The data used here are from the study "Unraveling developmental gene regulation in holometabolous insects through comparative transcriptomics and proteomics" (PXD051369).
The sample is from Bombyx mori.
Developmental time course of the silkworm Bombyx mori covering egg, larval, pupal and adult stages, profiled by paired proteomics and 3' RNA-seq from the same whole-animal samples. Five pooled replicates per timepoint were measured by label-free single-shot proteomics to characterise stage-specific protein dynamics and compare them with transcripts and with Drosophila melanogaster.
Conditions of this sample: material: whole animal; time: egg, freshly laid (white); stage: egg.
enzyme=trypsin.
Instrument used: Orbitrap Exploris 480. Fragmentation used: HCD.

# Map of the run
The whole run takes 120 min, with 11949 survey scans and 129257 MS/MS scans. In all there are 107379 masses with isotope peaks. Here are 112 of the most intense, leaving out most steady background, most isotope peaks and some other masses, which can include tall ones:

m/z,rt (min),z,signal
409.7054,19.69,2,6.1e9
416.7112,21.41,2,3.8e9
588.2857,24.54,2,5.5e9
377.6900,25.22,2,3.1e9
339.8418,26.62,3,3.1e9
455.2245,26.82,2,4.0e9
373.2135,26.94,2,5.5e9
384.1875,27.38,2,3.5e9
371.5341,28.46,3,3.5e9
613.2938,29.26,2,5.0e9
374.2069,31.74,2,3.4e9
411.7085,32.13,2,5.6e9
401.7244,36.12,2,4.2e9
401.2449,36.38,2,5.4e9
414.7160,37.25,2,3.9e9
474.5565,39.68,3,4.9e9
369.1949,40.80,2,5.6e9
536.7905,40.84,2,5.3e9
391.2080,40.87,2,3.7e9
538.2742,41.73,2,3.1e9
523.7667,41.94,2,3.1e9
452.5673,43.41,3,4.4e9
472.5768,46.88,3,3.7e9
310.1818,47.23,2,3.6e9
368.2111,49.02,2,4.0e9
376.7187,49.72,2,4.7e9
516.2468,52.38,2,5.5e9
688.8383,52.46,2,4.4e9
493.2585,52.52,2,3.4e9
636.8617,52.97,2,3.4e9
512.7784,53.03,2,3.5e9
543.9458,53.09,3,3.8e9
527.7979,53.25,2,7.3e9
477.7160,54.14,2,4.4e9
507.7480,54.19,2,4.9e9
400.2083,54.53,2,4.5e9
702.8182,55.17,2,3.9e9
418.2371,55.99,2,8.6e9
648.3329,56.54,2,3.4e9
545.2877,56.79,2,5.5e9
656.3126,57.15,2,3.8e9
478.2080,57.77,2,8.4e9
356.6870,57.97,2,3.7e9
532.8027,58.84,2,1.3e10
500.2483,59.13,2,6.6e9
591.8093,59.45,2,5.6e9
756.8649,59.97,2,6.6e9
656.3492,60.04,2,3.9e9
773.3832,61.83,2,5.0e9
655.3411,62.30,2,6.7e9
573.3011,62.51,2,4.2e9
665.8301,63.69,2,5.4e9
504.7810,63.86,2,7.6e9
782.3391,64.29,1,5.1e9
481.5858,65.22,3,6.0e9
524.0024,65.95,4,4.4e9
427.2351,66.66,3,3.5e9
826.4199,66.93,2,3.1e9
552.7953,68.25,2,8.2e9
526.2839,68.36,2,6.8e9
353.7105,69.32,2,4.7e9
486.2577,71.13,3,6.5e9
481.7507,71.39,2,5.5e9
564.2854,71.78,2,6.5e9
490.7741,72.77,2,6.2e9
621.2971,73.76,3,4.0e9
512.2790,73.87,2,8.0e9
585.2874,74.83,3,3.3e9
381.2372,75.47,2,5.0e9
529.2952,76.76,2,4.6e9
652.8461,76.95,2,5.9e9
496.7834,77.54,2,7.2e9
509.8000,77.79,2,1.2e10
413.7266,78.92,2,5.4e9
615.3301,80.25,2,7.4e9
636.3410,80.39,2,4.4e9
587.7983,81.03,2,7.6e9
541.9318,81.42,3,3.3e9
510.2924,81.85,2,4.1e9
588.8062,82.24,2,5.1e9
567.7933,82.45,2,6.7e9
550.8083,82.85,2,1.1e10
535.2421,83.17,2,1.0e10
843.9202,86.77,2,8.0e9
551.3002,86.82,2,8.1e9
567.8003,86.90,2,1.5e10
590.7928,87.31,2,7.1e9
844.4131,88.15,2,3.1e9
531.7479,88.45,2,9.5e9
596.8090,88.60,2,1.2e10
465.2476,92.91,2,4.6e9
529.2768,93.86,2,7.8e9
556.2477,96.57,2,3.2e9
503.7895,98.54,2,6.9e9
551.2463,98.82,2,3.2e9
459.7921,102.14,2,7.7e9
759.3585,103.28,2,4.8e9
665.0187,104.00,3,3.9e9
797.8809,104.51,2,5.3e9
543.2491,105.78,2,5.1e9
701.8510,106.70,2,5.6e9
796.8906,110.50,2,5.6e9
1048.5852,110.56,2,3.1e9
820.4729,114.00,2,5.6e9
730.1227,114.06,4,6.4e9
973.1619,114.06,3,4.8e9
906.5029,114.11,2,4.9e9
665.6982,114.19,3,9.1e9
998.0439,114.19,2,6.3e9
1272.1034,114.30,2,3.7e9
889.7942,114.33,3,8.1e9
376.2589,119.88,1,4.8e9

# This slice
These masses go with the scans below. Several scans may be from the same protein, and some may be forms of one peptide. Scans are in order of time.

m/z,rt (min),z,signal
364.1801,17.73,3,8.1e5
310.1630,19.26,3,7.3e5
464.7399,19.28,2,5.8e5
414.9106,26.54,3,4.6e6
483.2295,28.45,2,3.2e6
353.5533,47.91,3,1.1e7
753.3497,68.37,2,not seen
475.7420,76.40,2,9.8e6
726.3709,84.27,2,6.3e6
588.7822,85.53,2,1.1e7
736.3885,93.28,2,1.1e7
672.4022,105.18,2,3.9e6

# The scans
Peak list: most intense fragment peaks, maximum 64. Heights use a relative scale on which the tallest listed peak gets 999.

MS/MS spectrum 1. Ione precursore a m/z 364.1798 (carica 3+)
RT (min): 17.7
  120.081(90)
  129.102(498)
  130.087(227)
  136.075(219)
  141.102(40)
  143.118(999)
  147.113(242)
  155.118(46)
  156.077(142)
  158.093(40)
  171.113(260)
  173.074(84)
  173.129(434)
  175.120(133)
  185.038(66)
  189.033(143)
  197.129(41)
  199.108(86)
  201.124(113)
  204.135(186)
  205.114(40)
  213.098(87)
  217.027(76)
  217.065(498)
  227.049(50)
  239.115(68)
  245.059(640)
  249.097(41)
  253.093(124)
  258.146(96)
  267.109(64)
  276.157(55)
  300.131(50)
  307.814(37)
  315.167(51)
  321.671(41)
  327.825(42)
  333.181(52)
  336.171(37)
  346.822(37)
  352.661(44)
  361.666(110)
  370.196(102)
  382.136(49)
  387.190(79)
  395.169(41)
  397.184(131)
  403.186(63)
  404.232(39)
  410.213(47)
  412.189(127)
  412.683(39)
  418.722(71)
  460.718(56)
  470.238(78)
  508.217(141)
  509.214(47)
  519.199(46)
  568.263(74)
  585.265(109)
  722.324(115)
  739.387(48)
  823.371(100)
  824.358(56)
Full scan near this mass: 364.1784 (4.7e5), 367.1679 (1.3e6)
Assignment: GLPTHDHEGK (prob. 0.99)
Source protein: Cysteine--tRNA ligase, cytoplasmic (A0A8R1WHT1)
Annotation: 129.102 y1-H2O | 130.087 y1-NH3 | 143.118 a2 | 147.113 y1 | 171.113 b2 | 204.135 y2 | 315.167 y3-H2O | 333.181 y3 | 336.171 int PTH | 352.661 y6-H2O^2 | 361.666 y6^2 | 382.136 int DHE | 403.186 y7-H2O^2 | 412.189 y7^2 | 460.718 y8^2 | 470.238 y4 | 519.199 int HDHE | 585.265 y5 | 722.324 y6 | 823.371 y7

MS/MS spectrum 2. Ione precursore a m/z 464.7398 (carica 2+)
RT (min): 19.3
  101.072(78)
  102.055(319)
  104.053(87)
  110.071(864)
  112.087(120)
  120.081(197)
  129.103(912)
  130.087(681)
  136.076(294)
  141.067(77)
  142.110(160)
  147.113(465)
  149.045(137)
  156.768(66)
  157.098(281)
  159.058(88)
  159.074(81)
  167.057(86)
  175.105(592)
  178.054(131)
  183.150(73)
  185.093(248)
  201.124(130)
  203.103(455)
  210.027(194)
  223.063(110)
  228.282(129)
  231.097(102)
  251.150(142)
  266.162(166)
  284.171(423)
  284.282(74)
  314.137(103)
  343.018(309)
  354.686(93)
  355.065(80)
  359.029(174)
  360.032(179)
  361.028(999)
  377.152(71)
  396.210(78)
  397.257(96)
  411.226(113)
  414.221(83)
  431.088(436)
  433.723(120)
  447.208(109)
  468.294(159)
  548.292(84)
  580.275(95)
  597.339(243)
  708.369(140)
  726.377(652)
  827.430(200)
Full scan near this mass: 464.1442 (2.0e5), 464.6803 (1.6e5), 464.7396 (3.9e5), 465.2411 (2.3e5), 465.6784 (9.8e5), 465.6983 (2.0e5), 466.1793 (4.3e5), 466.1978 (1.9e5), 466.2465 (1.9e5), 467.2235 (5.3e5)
Assignment: TTEEALHK (prob. 0.99)
Source protein: Glycylpeptide N-tetradecanoyltransferase (101735807, A0A8R2AJZ5)
Annotation: 102.055 Imm-E | 110.071 Imm-H | 129.103 y1-H2O | 130.087 y1-NH3 | 147.113 y1 | 175.105 a2 | 185.093 b2-H2O | 203.103 b2 | 231.097 int TE | 251.150 int LH | 266.162 y2-H2O | 284.171 y2 | 314.137 b3-H2O | 354.686 y6-H2O^2 | 397.257 y3 | 414.221 y7^2 | 468.294 y4 | 597.339 y5 | 708.369 y6-H2O | 726.377 y6 | 827.430 y7

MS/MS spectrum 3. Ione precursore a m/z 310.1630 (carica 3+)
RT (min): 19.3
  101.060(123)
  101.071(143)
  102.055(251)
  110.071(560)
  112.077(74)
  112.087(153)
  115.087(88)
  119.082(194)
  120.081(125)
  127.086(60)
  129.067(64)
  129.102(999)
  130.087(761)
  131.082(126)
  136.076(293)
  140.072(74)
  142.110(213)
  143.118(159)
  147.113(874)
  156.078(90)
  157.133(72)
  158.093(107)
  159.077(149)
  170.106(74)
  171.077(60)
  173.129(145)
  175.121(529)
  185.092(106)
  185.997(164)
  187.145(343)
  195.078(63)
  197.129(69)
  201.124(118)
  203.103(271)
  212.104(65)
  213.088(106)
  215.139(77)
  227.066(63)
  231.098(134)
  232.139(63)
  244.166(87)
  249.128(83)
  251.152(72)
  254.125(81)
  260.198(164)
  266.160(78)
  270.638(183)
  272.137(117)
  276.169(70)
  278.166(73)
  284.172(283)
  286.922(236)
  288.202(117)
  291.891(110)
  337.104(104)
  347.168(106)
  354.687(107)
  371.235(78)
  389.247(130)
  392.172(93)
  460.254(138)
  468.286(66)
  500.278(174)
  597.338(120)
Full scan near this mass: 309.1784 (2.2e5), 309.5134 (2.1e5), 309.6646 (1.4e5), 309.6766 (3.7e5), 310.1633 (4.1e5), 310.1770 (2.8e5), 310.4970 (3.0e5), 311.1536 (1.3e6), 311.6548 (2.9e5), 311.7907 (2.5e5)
Same neutral mass as scan 2, in a different charge state and at about the same time. Recurring here: scan 2's b2, y1, y2 and y5.
Assignment: TTEEALHK (prob. 0.99)
Source protein: Glycylpeptide N-tetradecanoyltransferase (101735807, A0A8R2AJZ5)
Annotation: 102.055 Imm-E | 110.071 Imm-H | 129.102 y1-H2O | 130.087 y1-NH3 | 147.113 y1 | 185.092 b2-H2O | 203.103 b2 | 266.160 y2-H2O | 284.172 y2 | 354.687 y6-H2O^2 | 597.338 y5

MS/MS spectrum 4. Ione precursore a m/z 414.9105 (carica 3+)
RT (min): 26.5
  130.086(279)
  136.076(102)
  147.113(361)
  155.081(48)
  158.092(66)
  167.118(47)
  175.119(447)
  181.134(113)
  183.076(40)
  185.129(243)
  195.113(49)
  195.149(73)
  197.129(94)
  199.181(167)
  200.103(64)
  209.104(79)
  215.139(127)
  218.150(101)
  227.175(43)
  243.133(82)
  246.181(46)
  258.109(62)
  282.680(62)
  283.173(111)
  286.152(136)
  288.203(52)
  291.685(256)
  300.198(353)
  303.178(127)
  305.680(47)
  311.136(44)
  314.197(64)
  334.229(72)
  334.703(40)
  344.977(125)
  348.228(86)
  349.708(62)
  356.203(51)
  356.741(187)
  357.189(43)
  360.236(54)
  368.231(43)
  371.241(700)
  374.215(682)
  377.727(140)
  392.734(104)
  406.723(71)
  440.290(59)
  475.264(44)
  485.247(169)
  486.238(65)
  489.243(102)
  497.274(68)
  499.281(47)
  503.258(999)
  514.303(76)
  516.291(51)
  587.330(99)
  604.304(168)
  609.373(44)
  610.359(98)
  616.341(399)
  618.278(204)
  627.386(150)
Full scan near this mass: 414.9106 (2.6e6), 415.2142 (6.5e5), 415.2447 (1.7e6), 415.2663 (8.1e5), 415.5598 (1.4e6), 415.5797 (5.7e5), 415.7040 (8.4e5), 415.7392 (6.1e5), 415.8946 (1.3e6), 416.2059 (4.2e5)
Assignment: KKQELLEAQR (prob. 0.99)
Source protein: Cysteine--tRNA ligase, cytoplasmic (A0A8R1WHT1)
Annotation: 158.092 y1-NH3 | 175.119 y1 | 199.181 int LL-CO | 200.103 int AQ | 215.139 int EL-CO | 227.175 int LL | 243.133 int EL | 258.109 int QE | 286.152 y2-NH3 | 303.178 y2 | 305.680 b5-NH3^2 | 314.197 b5^2 | 356.203 y3-H2O | 357.189 y3-NH3 | 368.231 b3-NH3 | 374.215 y3 | 485.247 y4-H2O | 497.274 b4-NH3 | 503.258 y4 | 514.303 b4 | 609.373 b5-H2O | 610.359 b5-NH3 | 616.341 y5 | 627.386 b5

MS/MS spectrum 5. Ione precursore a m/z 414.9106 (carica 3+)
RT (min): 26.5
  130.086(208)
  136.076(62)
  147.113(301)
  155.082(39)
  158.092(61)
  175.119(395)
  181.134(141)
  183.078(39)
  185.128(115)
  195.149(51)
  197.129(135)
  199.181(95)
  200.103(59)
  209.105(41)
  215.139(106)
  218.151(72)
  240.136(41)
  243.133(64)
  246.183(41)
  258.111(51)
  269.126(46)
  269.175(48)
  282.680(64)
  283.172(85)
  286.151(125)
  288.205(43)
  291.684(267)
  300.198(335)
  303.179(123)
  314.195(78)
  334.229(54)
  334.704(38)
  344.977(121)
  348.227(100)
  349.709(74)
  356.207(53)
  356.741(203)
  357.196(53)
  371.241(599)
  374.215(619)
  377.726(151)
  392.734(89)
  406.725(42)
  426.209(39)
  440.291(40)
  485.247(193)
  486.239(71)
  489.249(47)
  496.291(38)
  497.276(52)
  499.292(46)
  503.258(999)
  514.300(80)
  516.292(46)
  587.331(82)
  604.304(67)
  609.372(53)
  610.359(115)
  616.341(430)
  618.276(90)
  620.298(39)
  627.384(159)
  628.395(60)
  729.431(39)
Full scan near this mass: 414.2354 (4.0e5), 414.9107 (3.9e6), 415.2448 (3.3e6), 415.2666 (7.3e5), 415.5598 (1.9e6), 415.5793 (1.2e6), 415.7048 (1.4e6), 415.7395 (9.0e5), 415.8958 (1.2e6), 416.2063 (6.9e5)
Same precursor as scan 4 and at about the same time. Recurring here: that scan's b4, b5, b5^2, y1, y2, y3, y4 and y5.
Assignment: KKQELLEAQR (prob. 0.99)
Source protein: Cysteine--tRNA ligase, cytoplasmic (A0A8R1WHT1)
Annotation: 158.092 y1-NH3 | 175.119 y1 | 200.103 int AQ | 215.139 int EL-CO | 243.133 int EL | 258.111 int QE | 286.151 y2-NH3 | 303.179 y2 | 314.195 b5^2 | 356.207 y6-H2O^2 | 374.215 y3 | 485.247 y4-H2O | 496.291 b4-H2O | 497.276 b4-NH3 | 499.292 int KQEL | 503.258 y4 | 514.300 b4 | 609.372 b5-H2O | 610.359 b5-NH3 | 616.341 y5 | 627.384 b5 | 729.431 y6

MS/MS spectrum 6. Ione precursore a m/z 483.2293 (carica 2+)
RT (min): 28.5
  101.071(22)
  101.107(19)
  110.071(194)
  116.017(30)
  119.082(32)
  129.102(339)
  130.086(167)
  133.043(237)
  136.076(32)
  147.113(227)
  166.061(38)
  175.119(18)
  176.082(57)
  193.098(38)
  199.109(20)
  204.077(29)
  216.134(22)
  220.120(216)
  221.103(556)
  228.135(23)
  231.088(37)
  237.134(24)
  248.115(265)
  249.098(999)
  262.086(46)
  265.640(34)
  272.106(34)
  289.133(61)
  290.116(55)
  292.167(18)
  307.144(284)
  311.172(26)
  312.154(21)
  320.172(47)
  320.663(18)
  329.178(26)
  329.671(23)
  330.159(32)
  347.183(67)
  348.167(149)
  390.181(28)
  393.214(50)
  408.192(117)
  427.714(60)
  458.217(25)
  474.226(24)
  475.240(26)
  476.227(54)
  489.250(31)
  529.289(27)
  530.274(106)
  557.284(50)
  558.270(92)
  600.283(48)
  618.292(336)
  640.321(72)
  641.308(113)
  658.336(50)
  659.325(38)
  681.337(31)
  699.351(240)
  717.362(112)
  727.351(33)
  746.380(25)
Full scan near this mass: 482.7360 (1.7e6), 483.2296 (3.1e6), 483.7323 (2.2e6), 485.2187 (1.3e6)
Assignment: KYHETC[+57.0215]K (prob. 0.85)
Source protein: Uncharacterized protein (A0A8R1WMX7)
Annotation: 101.107 a1 | 110.071 Imm-H | 129.102 y1-H2O | 130.086 y1-NH3 | 133.043 Imm-C(cam) | 136.076 Imm-Y | 147.113 y1 | 289.133 y2-H2O | 290.116 y2-NH3 | 292.167 b2 | 307.144 y2 | 330.159 b5^2 | 390.181 y3-H2O | 408.192 y3 | 474.226 precursor-H2O^2 | 530.274 a4 | 558.270 b4 | 641.308 b5-H2O | 659.325 b5

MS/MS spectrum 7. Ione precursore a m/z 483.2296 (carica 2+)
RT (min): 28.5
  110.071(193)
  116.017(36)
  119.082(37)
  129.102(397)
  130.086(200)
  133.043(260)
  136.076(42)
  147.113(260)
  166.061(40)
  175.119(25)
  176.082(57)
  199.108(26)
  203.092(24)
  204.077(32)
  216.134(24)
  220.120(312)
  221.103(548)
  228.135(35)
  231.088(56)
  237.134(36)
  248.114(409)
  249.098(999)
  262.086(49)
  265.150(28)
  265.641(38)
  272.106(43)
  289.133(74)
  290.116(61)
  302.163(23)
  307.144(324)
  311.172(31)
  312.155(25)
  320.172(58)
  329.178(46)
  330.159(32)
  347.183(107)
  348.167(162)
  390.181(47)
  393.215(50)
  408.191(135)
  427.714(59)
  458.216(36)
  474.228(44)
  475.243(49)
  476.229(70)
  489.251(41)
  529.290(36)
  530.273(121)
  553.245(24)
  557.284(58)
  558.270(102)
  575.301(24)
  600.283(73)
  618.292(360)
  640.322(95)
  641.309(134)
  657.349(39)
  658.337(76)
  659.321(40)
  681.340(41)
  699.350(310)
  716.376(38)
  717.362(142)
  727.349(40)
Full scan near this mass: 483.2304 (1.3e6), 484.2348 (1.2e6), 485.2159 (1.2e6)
Same precursor as scan 6 and at about the same time. The peaks in common include scan 6's b4, b5, b5^2, y1, y2 and y3.
Assignment: KYHETC[+57.0215]K (prob. 0.75)
Source protein: Uncharacterized protein (A0A8R1WMX7), if the peptide is right
Annotation: 110.071 Imm-H | 129.102 y1-H2O | 130.086 y1-NH3 | 133.043 Imm-C(cam) | 136.076 Imm-Y | 147.113 y1 | 289.133 y2-H2O | 290.116 y2-NH3 | 307.144 y2 | 330.159 b5^2 | 390.181 y3-H2O | 408.191 y3 | 474.228 precursor-H2O^2 | 530.273 a4 | 558.270 b4 | 641.309 b5-H2O | 659.321 b5

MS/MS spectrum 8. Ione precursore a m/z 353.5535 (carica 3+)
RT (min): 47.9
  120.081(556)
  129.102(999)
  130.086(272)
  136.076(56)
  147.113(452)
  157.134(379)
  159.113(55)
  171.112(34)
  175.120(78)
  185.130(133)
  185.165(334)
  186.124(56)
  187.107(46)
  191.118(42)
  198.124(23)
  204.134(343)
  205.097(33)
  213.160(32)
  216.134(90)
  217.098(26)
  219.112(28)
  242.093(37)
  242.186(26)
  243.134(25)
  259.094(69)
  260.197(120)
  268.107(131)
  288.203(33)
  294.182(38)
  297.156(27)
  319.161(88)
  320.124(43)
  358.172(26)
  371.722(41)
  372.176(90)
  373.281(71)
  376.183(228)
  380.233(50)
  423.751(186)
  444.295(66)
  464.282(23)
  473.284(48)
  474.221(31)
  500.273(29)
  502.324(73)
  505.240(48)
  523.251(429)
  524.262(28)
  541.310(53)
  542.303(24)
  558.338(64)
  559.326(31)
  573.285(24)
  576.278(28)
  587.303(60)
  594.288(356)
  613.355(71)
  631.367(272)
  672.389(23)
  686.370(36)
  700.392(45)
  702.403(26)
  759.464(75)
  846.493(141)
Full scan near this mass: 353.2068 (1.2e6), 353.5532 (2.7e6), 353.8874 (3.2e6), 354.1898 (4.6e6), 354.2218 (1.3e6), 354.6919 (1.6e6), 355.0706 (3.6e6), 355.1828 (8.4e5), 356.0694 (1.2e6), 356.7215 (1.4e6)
Assignment: LVSKEELLK (prob. 0.99)
Source protein: Cysteine--tRNA ligase, cytoplasmic (A0A8R1WHT1)
Annotation: 129.102 y1-H2O | 130.086 y1-NH3 | 147.113 y1 | 185.165 a2 | 213.160 b2 | 242.186 y2-H2O | 260.197 y2 | 371.722 y6-NH3^2 | 372.176 int EEL | 373.281 y3 | 380.233 y6^2 | 423.751 y7^2 | 464.282 y8-H2O^2 | 473.284 y8^2 | 474.221 int SKEE | 500.273 int KEEL | 502.324 y4 | 613.355 y5-H2O | 631.367 y5 | 686.370 b6 | 759.464 y6 | 846.493 y7
Probably mixed in: LAFGDGK (2+, m/z 354.19): 185.130 b2 | 204.134 y2 | 319.161 y3 | 376.183 y4 | 523.251 y5 | 594.288 y6

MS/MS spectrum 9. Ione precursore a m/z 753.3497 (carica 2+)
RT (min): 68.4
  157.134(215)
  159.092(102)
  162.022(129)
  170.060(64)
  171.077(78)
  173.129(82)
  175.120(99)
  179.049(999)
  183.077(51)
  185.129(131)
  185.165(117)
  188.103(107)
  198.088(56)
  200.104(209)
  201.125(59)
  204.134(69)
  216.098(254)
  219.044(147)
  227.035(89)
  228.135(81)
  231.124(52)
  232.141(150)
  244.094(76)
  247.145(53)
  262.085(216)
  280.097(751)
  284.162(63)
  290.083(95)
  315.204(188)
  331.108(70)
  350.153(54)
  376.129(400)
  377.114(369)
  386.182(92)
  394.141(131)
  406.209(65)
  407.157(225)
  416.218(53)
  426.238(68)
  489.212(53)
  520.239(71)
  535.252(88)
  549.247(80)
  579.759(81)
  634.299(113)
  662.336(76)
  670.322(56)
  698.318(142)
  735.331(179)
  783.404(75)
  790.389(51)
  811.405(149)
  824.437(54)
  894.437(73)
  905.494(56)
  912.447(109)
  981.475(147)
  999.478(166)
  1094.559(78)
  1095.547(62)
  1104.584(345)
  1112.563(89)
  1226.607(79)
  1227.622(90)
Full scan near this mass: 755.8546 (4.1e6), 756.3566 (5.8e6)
Assignment: KYNEYLTSINTC[+57.0215] (prob. 0.99)
Source protein: Cysteine--tRNA ligase, cytoplasmic (A0A8R1WHT1)
Annotation: 173.129 int SI-CO | 179.049 y1 | 188.103 int NT-CO | 198.088 int NT-H2O | 201.125 int SI | 216.098 int NT | 228.135 int IN | 244.094 int NE | 262.085 y2-H2O | 280.097 y2 | 376.129 y3-H2O | 377.114 y3-NH3 | 394.141 y3 | 406.209 b3 | 407.157 int YNE | 489.212 y4-H2O | 520.239 int NEYL | 535.252 b4 | 670.322 a5 | 698.318 b5 | 783.404 a6 | 811.405 b6 | 894.437 b7-H2O | 912.447 b7 | 981.475 b8-H2O | 999.478 b8 | 1094.559 b9-H2O | 1095.547 b9-NH3 | 1112.563 b9 | 1226.607 b10

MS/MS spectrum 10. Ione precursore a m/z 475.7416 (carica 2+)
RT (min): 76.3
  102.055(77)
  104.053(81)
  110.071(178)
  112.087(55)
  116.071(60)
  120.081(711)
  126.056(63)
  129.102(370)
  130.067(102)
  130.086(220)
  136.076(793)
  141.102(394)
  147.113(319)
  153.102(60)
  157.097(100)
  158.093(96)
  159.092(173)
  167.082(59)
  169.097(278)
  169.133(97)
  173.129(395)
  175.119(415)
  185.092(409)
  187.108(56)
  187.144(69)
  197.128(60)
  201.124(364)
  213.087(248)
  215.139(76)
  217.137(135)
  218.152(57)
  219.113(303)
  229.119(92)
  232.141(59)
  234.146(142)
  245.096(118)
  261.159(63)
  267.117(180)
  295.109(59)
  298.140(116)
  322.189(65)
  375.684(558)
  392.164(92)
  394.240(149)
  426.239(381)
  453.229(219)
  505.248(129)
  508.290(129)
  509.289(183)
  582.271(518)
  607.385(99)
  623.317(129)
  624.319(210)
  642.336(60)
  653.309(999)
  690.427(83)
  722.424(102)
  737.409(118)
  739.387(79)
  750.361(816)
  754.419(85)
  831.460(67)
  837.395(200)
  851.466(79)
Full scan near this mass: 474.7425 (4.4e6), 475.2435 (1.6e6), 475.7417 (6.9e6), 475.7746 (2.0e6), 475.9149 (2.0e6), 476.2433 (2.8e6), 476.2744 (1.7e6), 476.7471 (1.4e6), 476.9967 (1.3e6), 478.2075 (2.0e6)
Assignment: ISPAEMFR (prob. 0.99)
Source protein: Cysteine--tRNA ligase, cytoplasmic (A0A8R1WHT1)
Annotation: 102.055 Imm-E | 104.053 Imm-M | 112.087 Imm-R-NH3 | 120.081 Imm-F | 141.102 int PA-CO | 157.097 int SP-CO | 158.093 y1-NH3 | 167.082 int SP-H2O | 169.097 int PA | 173.129 a2 | 175.119 y1 | 185.092 int SP | 201.124 b2 | 298.140 int PAE | 322.189 y2 | 375.684 y6^2 | 453.229 y3 | 582.271 y4 | 653.309 y5 | 750.361 y6 | 837.395 y7

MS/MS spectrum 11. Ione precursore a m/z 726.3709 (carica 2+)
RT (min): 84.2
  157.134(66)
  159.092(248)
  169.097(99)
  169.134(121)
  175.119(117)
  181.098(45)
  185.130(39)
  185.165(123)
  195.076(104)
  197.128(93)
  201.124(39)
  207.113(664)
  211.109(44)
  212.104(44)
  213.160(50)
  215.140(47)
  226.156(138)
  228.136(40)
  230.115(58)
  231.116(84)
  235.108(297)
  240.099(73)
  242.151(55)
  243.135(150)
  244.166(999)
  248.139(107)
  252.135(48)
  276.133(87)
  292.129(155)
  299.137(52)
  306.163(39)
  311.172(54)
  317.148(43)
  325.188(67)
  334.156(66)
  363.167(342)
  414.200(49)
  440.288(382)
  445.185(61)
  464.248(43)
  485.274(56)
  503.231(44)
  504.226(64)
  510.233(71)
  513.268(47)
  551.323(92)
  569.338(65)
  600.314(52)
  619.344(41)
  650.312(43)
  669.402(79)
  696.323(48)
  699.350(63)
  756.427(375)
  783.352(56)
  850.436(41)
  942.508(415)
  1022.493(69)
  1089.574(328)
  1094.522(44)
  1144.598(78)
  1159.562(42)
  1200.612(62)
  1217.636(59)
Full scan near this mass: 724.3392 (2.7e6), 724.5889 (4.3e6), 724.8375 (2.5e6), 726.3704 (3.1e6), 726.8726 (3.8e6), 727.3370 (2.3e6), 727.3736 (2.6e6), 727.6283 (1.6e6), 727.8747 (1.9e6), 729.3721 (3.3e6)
Assignment: AYQFWSTQPVPK (prob. 0.99)
Source protein: Glycylpeptide N-tetradecanoyltransferase (101735807, A0A8R2AJZ5)
Annotation: 159.092 Imm-W | 169.134 int PV-CO | 197.128 int PV | 207.113 a2 | 212.104 int TQ-H2O | 226.156 y2-H2O | 230.115 int TQ | 235.108 b2 | 244.166 y2 | 248.139 int QF-CO | 276.133 int QF | 292.129 int YQ | 299.137 int STQ-H2O | 306.163 int FW-CO | 317.148 int STQ | 325.188 int QPV | 334.156 int FW | 363.167 b3 | 414.200 int STQP | 440.288 y4 | 510.233 b4 | 551.323 y5-NH3 | 600.314 y10-H2O^2 | 669.402 y6 | 696.323 b5 | 756.427 y7 | 783.352 b6 | 942.508 y8 | 1089.574 y9 | 1200.612 y10-NH3 | 1217.636 y10

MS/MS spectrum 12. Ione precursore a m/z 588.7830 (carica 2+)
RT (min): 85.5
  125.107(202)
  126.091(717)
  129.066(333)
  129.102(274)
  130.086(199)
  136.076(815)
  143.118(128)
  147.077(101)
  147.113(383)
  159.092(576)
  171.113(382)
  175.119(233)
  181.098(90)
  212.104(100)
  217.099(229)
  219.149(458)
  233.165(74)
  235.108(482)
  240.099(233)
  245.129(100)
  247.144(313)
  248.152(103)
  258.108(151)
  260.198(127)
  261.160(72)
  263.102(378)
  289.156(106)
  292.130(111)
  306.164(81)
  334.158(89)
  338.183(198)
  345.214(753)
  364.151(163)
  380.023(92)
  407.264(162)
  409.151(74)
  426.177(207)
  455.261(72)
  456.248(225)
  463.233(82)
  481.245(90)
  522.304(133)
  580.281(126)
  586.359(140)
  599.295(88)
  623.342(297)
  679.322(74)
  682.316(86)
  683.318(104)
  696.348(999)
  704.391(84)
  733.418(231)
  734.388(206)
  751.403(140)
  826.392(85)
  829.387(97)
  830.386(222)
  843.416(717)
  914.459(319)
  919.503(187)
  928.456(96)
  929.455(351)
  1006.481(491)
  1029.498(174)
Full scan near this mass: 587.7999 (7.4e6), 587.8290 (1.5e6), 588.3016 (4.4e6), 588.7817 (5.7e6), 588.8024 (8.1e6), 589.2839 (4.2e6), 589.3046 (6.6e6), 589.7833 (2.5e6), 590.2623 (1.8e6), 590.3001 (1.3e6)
Assignment: FDYQTDFLK (prob. 0.99)
Source protein: Glycylpeptide N-tetradecanoyltransferase (101735807, A0A8R2AJZ5)
Annotation: 129.102 y1-H2O | 130.086 y1-NH3 | 136.076 Imm-Y | 147.113 y1 | 235.108 a2 | 260.198 y2 | 263.102 b2 | 364.151 int TDF | 407.264 y3 | 623.342 y5 | 751.403 y6 | 914.459 y7 | 1029.498 y8
Probably mixed in: EQWFLQPTK (2+, m/z 588.80): 258.108 b2 | 345.214 y3 | 586.359 y5 | 919.503 y7 | 929.455 b7

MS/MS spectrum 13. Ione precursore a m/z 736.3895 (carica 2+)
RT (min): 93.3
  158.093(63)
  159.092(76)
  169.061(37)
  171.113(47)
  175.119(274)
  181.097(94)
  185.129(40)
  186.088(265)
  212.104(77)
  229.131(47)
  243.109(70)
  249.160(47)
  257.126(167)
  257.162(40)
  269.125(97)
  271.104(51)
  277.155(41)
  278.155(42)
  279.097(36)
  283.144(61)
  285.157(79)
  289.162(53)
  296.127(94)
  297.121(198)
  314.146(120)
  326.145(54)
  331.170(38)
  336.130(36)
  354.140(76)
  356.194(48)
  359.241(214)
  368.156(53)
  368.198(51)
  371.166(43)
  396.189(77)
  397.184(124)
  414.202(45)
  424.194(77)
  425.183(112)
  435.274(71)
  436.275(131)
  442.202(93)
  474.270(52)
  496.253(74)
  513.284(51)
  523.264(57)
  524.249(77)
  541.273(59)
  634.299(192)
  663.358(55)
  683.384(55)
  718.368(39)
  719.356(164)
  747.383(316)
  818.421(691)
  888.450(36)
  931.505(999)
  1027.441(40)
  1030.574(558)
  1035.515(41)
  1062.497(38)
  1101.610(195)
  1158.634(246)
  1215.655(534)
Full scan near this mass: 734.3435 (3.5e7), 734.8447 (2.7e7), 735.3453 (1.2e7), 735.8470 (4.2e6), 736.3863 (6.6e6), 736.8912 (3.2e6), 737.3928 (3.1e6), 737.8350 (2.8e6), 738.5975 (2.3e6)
Assignment: AGQGGAVLALC[+57.0215]DALR (prob. 0.99)
Source protein: Cysteine--tRNA ligase, cytoplasmic (A0A8R1WHT1)
Annotation: 158.093 y1-NH3 | 171.113 int AV | 175.119 y1 | 185.129 int LA | 186.088 int GQ | 229.131 a3 | 243.109 int GQG | 257.126 b3 | 285.157 int GGAV | 297.121 b4-NH3 | 314.146 b4 | 354.140 b5-NH3 | 359.241 y3 | 371.166 b5 | 424.194 b6-H2O | 425.183 b6-NH3 | 442.202 b6 | 474.270 y4 | 523.264 b7-H2O | 524.249 b7-NH3 | 541.273 b7 | 634.299 y5 | 663.358 y13-H2O^2 | 747.383 y6 | 818.421 y7 | 931.505 y8 | 1030.574 y9 | 1101.610 y10 | 1158.634 y11 | 1215.655 y12

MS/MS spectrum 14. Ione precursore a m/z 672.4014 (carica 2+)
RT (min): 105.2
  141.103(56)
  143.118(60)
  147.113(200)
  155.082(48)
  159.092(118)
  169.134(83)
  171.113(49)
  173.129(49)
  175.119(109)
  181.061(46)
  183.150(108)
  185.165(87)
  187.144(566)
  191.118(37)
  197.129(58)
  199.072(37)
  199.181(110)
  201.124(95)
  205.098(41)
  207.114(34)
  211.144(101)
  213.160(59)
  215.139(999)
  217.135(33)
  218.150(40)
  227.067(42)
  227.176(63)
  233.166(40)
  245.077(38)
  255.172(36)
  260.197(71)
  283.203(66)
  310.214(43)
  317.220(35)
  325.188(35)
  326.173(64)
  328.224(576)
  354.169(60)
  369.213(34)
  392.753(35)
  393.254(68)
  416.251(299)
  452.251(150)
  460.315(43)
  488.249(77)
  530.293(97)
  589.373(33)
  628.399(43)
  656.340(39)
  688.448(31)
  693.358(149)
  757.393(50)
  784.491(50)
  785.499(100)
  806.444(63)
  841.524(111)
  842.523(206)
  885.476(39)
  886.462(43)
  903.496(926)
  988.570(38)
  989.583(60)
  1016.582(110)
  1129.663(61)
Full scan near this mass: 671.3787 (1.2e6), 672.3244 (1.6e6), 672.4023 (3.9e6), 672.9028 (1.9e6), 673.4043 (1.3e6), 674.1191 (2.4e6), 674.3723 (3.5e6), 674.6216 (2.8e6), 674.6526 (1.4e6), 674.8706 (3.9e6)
Assignment: TLLLPLYNPATK (prob. 0.99)
Source protein: DEP domain-containing protein (A0A8R2HQ40)
Annotation: 147.113 y1 | 183.150 int LP-CO | 187.144 a2 | 197.129 b2-H2O | 199.181 int LL-CO | 211.144 int LP | 215.139 b2 | 227.176 int LL | 310.214 b3-H2O | 328.224 b3 | 416.251 y4 | 452.251 y8^2 | 488.249 int PLYN | 530.293 y5 | 656.340 int PLYNPA | 693.358 y6 | 806.444 y7 | 885.476 y8-H2O | 886.462 y8-NH3 | 903.496 y8 | 1016.582 y9 | 1129.663 y10

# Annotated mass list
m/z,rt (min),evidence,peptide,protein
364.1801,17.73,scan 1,GLPTHDHEGK,"Cysteine--tRNA ligase, cytoplasmic (A0A8R1WHT1)"
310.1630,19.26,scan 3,TTEEALHK,Glycylpeptide N-tetradecanoyltransferase (A0A8R2AJZ5)
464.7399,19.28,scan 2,TTEEALHK,Glycylpeptide N-tetradecanoyltransferase (A0A8R2AJZ5)
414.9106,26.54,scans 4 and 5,KKQELLEAQR,"Cysteine--tRNA ligase, cytoplasmic (A0A8R1WHT1)"
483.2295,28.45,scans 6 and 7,KYHETC[+57.0215]K,Uncharacterized protein (A0A8R1WMX7)
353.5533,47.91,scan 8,LVSKEELLK,"Cysteine--tRNA ligase, cytoplasmic (A0A8R1WHT1)"
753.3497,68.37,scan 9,KYNEYLTSINTC[+57.0215],"Cysteine--tRNA ligase, cytoplasmic (A0A8R1WHT1)"
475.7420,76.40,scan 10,ISPAEMFR,"Cysteine--tRNA ligase, cytoplasmic (A0A8R1WHT1)"
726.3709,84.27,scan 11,AYQFWSTQPVPK,Glycylpeptide N-tetradecanoyltransferase (A0A8R2AJZ5)
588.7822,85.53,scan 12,FDYQTDFLK,Glycylpeptide N-tetradecanoyltransferase (A0A8R2AJZ5)
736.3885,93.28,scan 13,AGQGGAVLALC[+57.0215]DALR,"Cysteine--tRNA ligase, cytoplasmic (A0A8R1WHT1)"
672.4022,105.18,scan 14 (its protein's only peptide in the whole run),TLLLPLYNPATK,DEP domain-containing protein (A0A8R2HQ40) (rests on one peptide)

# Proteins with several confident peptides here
- Scans 1, 4, 5, 8, 9, 10 and 13: 6 peptides of Cysteine--tRNA ligase, cytoplasmic (A0A8R1WHT1). These scans cover residues 587-601, 623-631, 646-655, 663-670, 683-692 and 712-723 of its 723 residues.
- Scans 2, 3, 11 and 12: 3 peptides of Glycylpeptide N-tetradecanoyltransferase (101735807, A0A8R2AJZ5). These scans cover residues 80-99 and 164-172 of its 470 residues.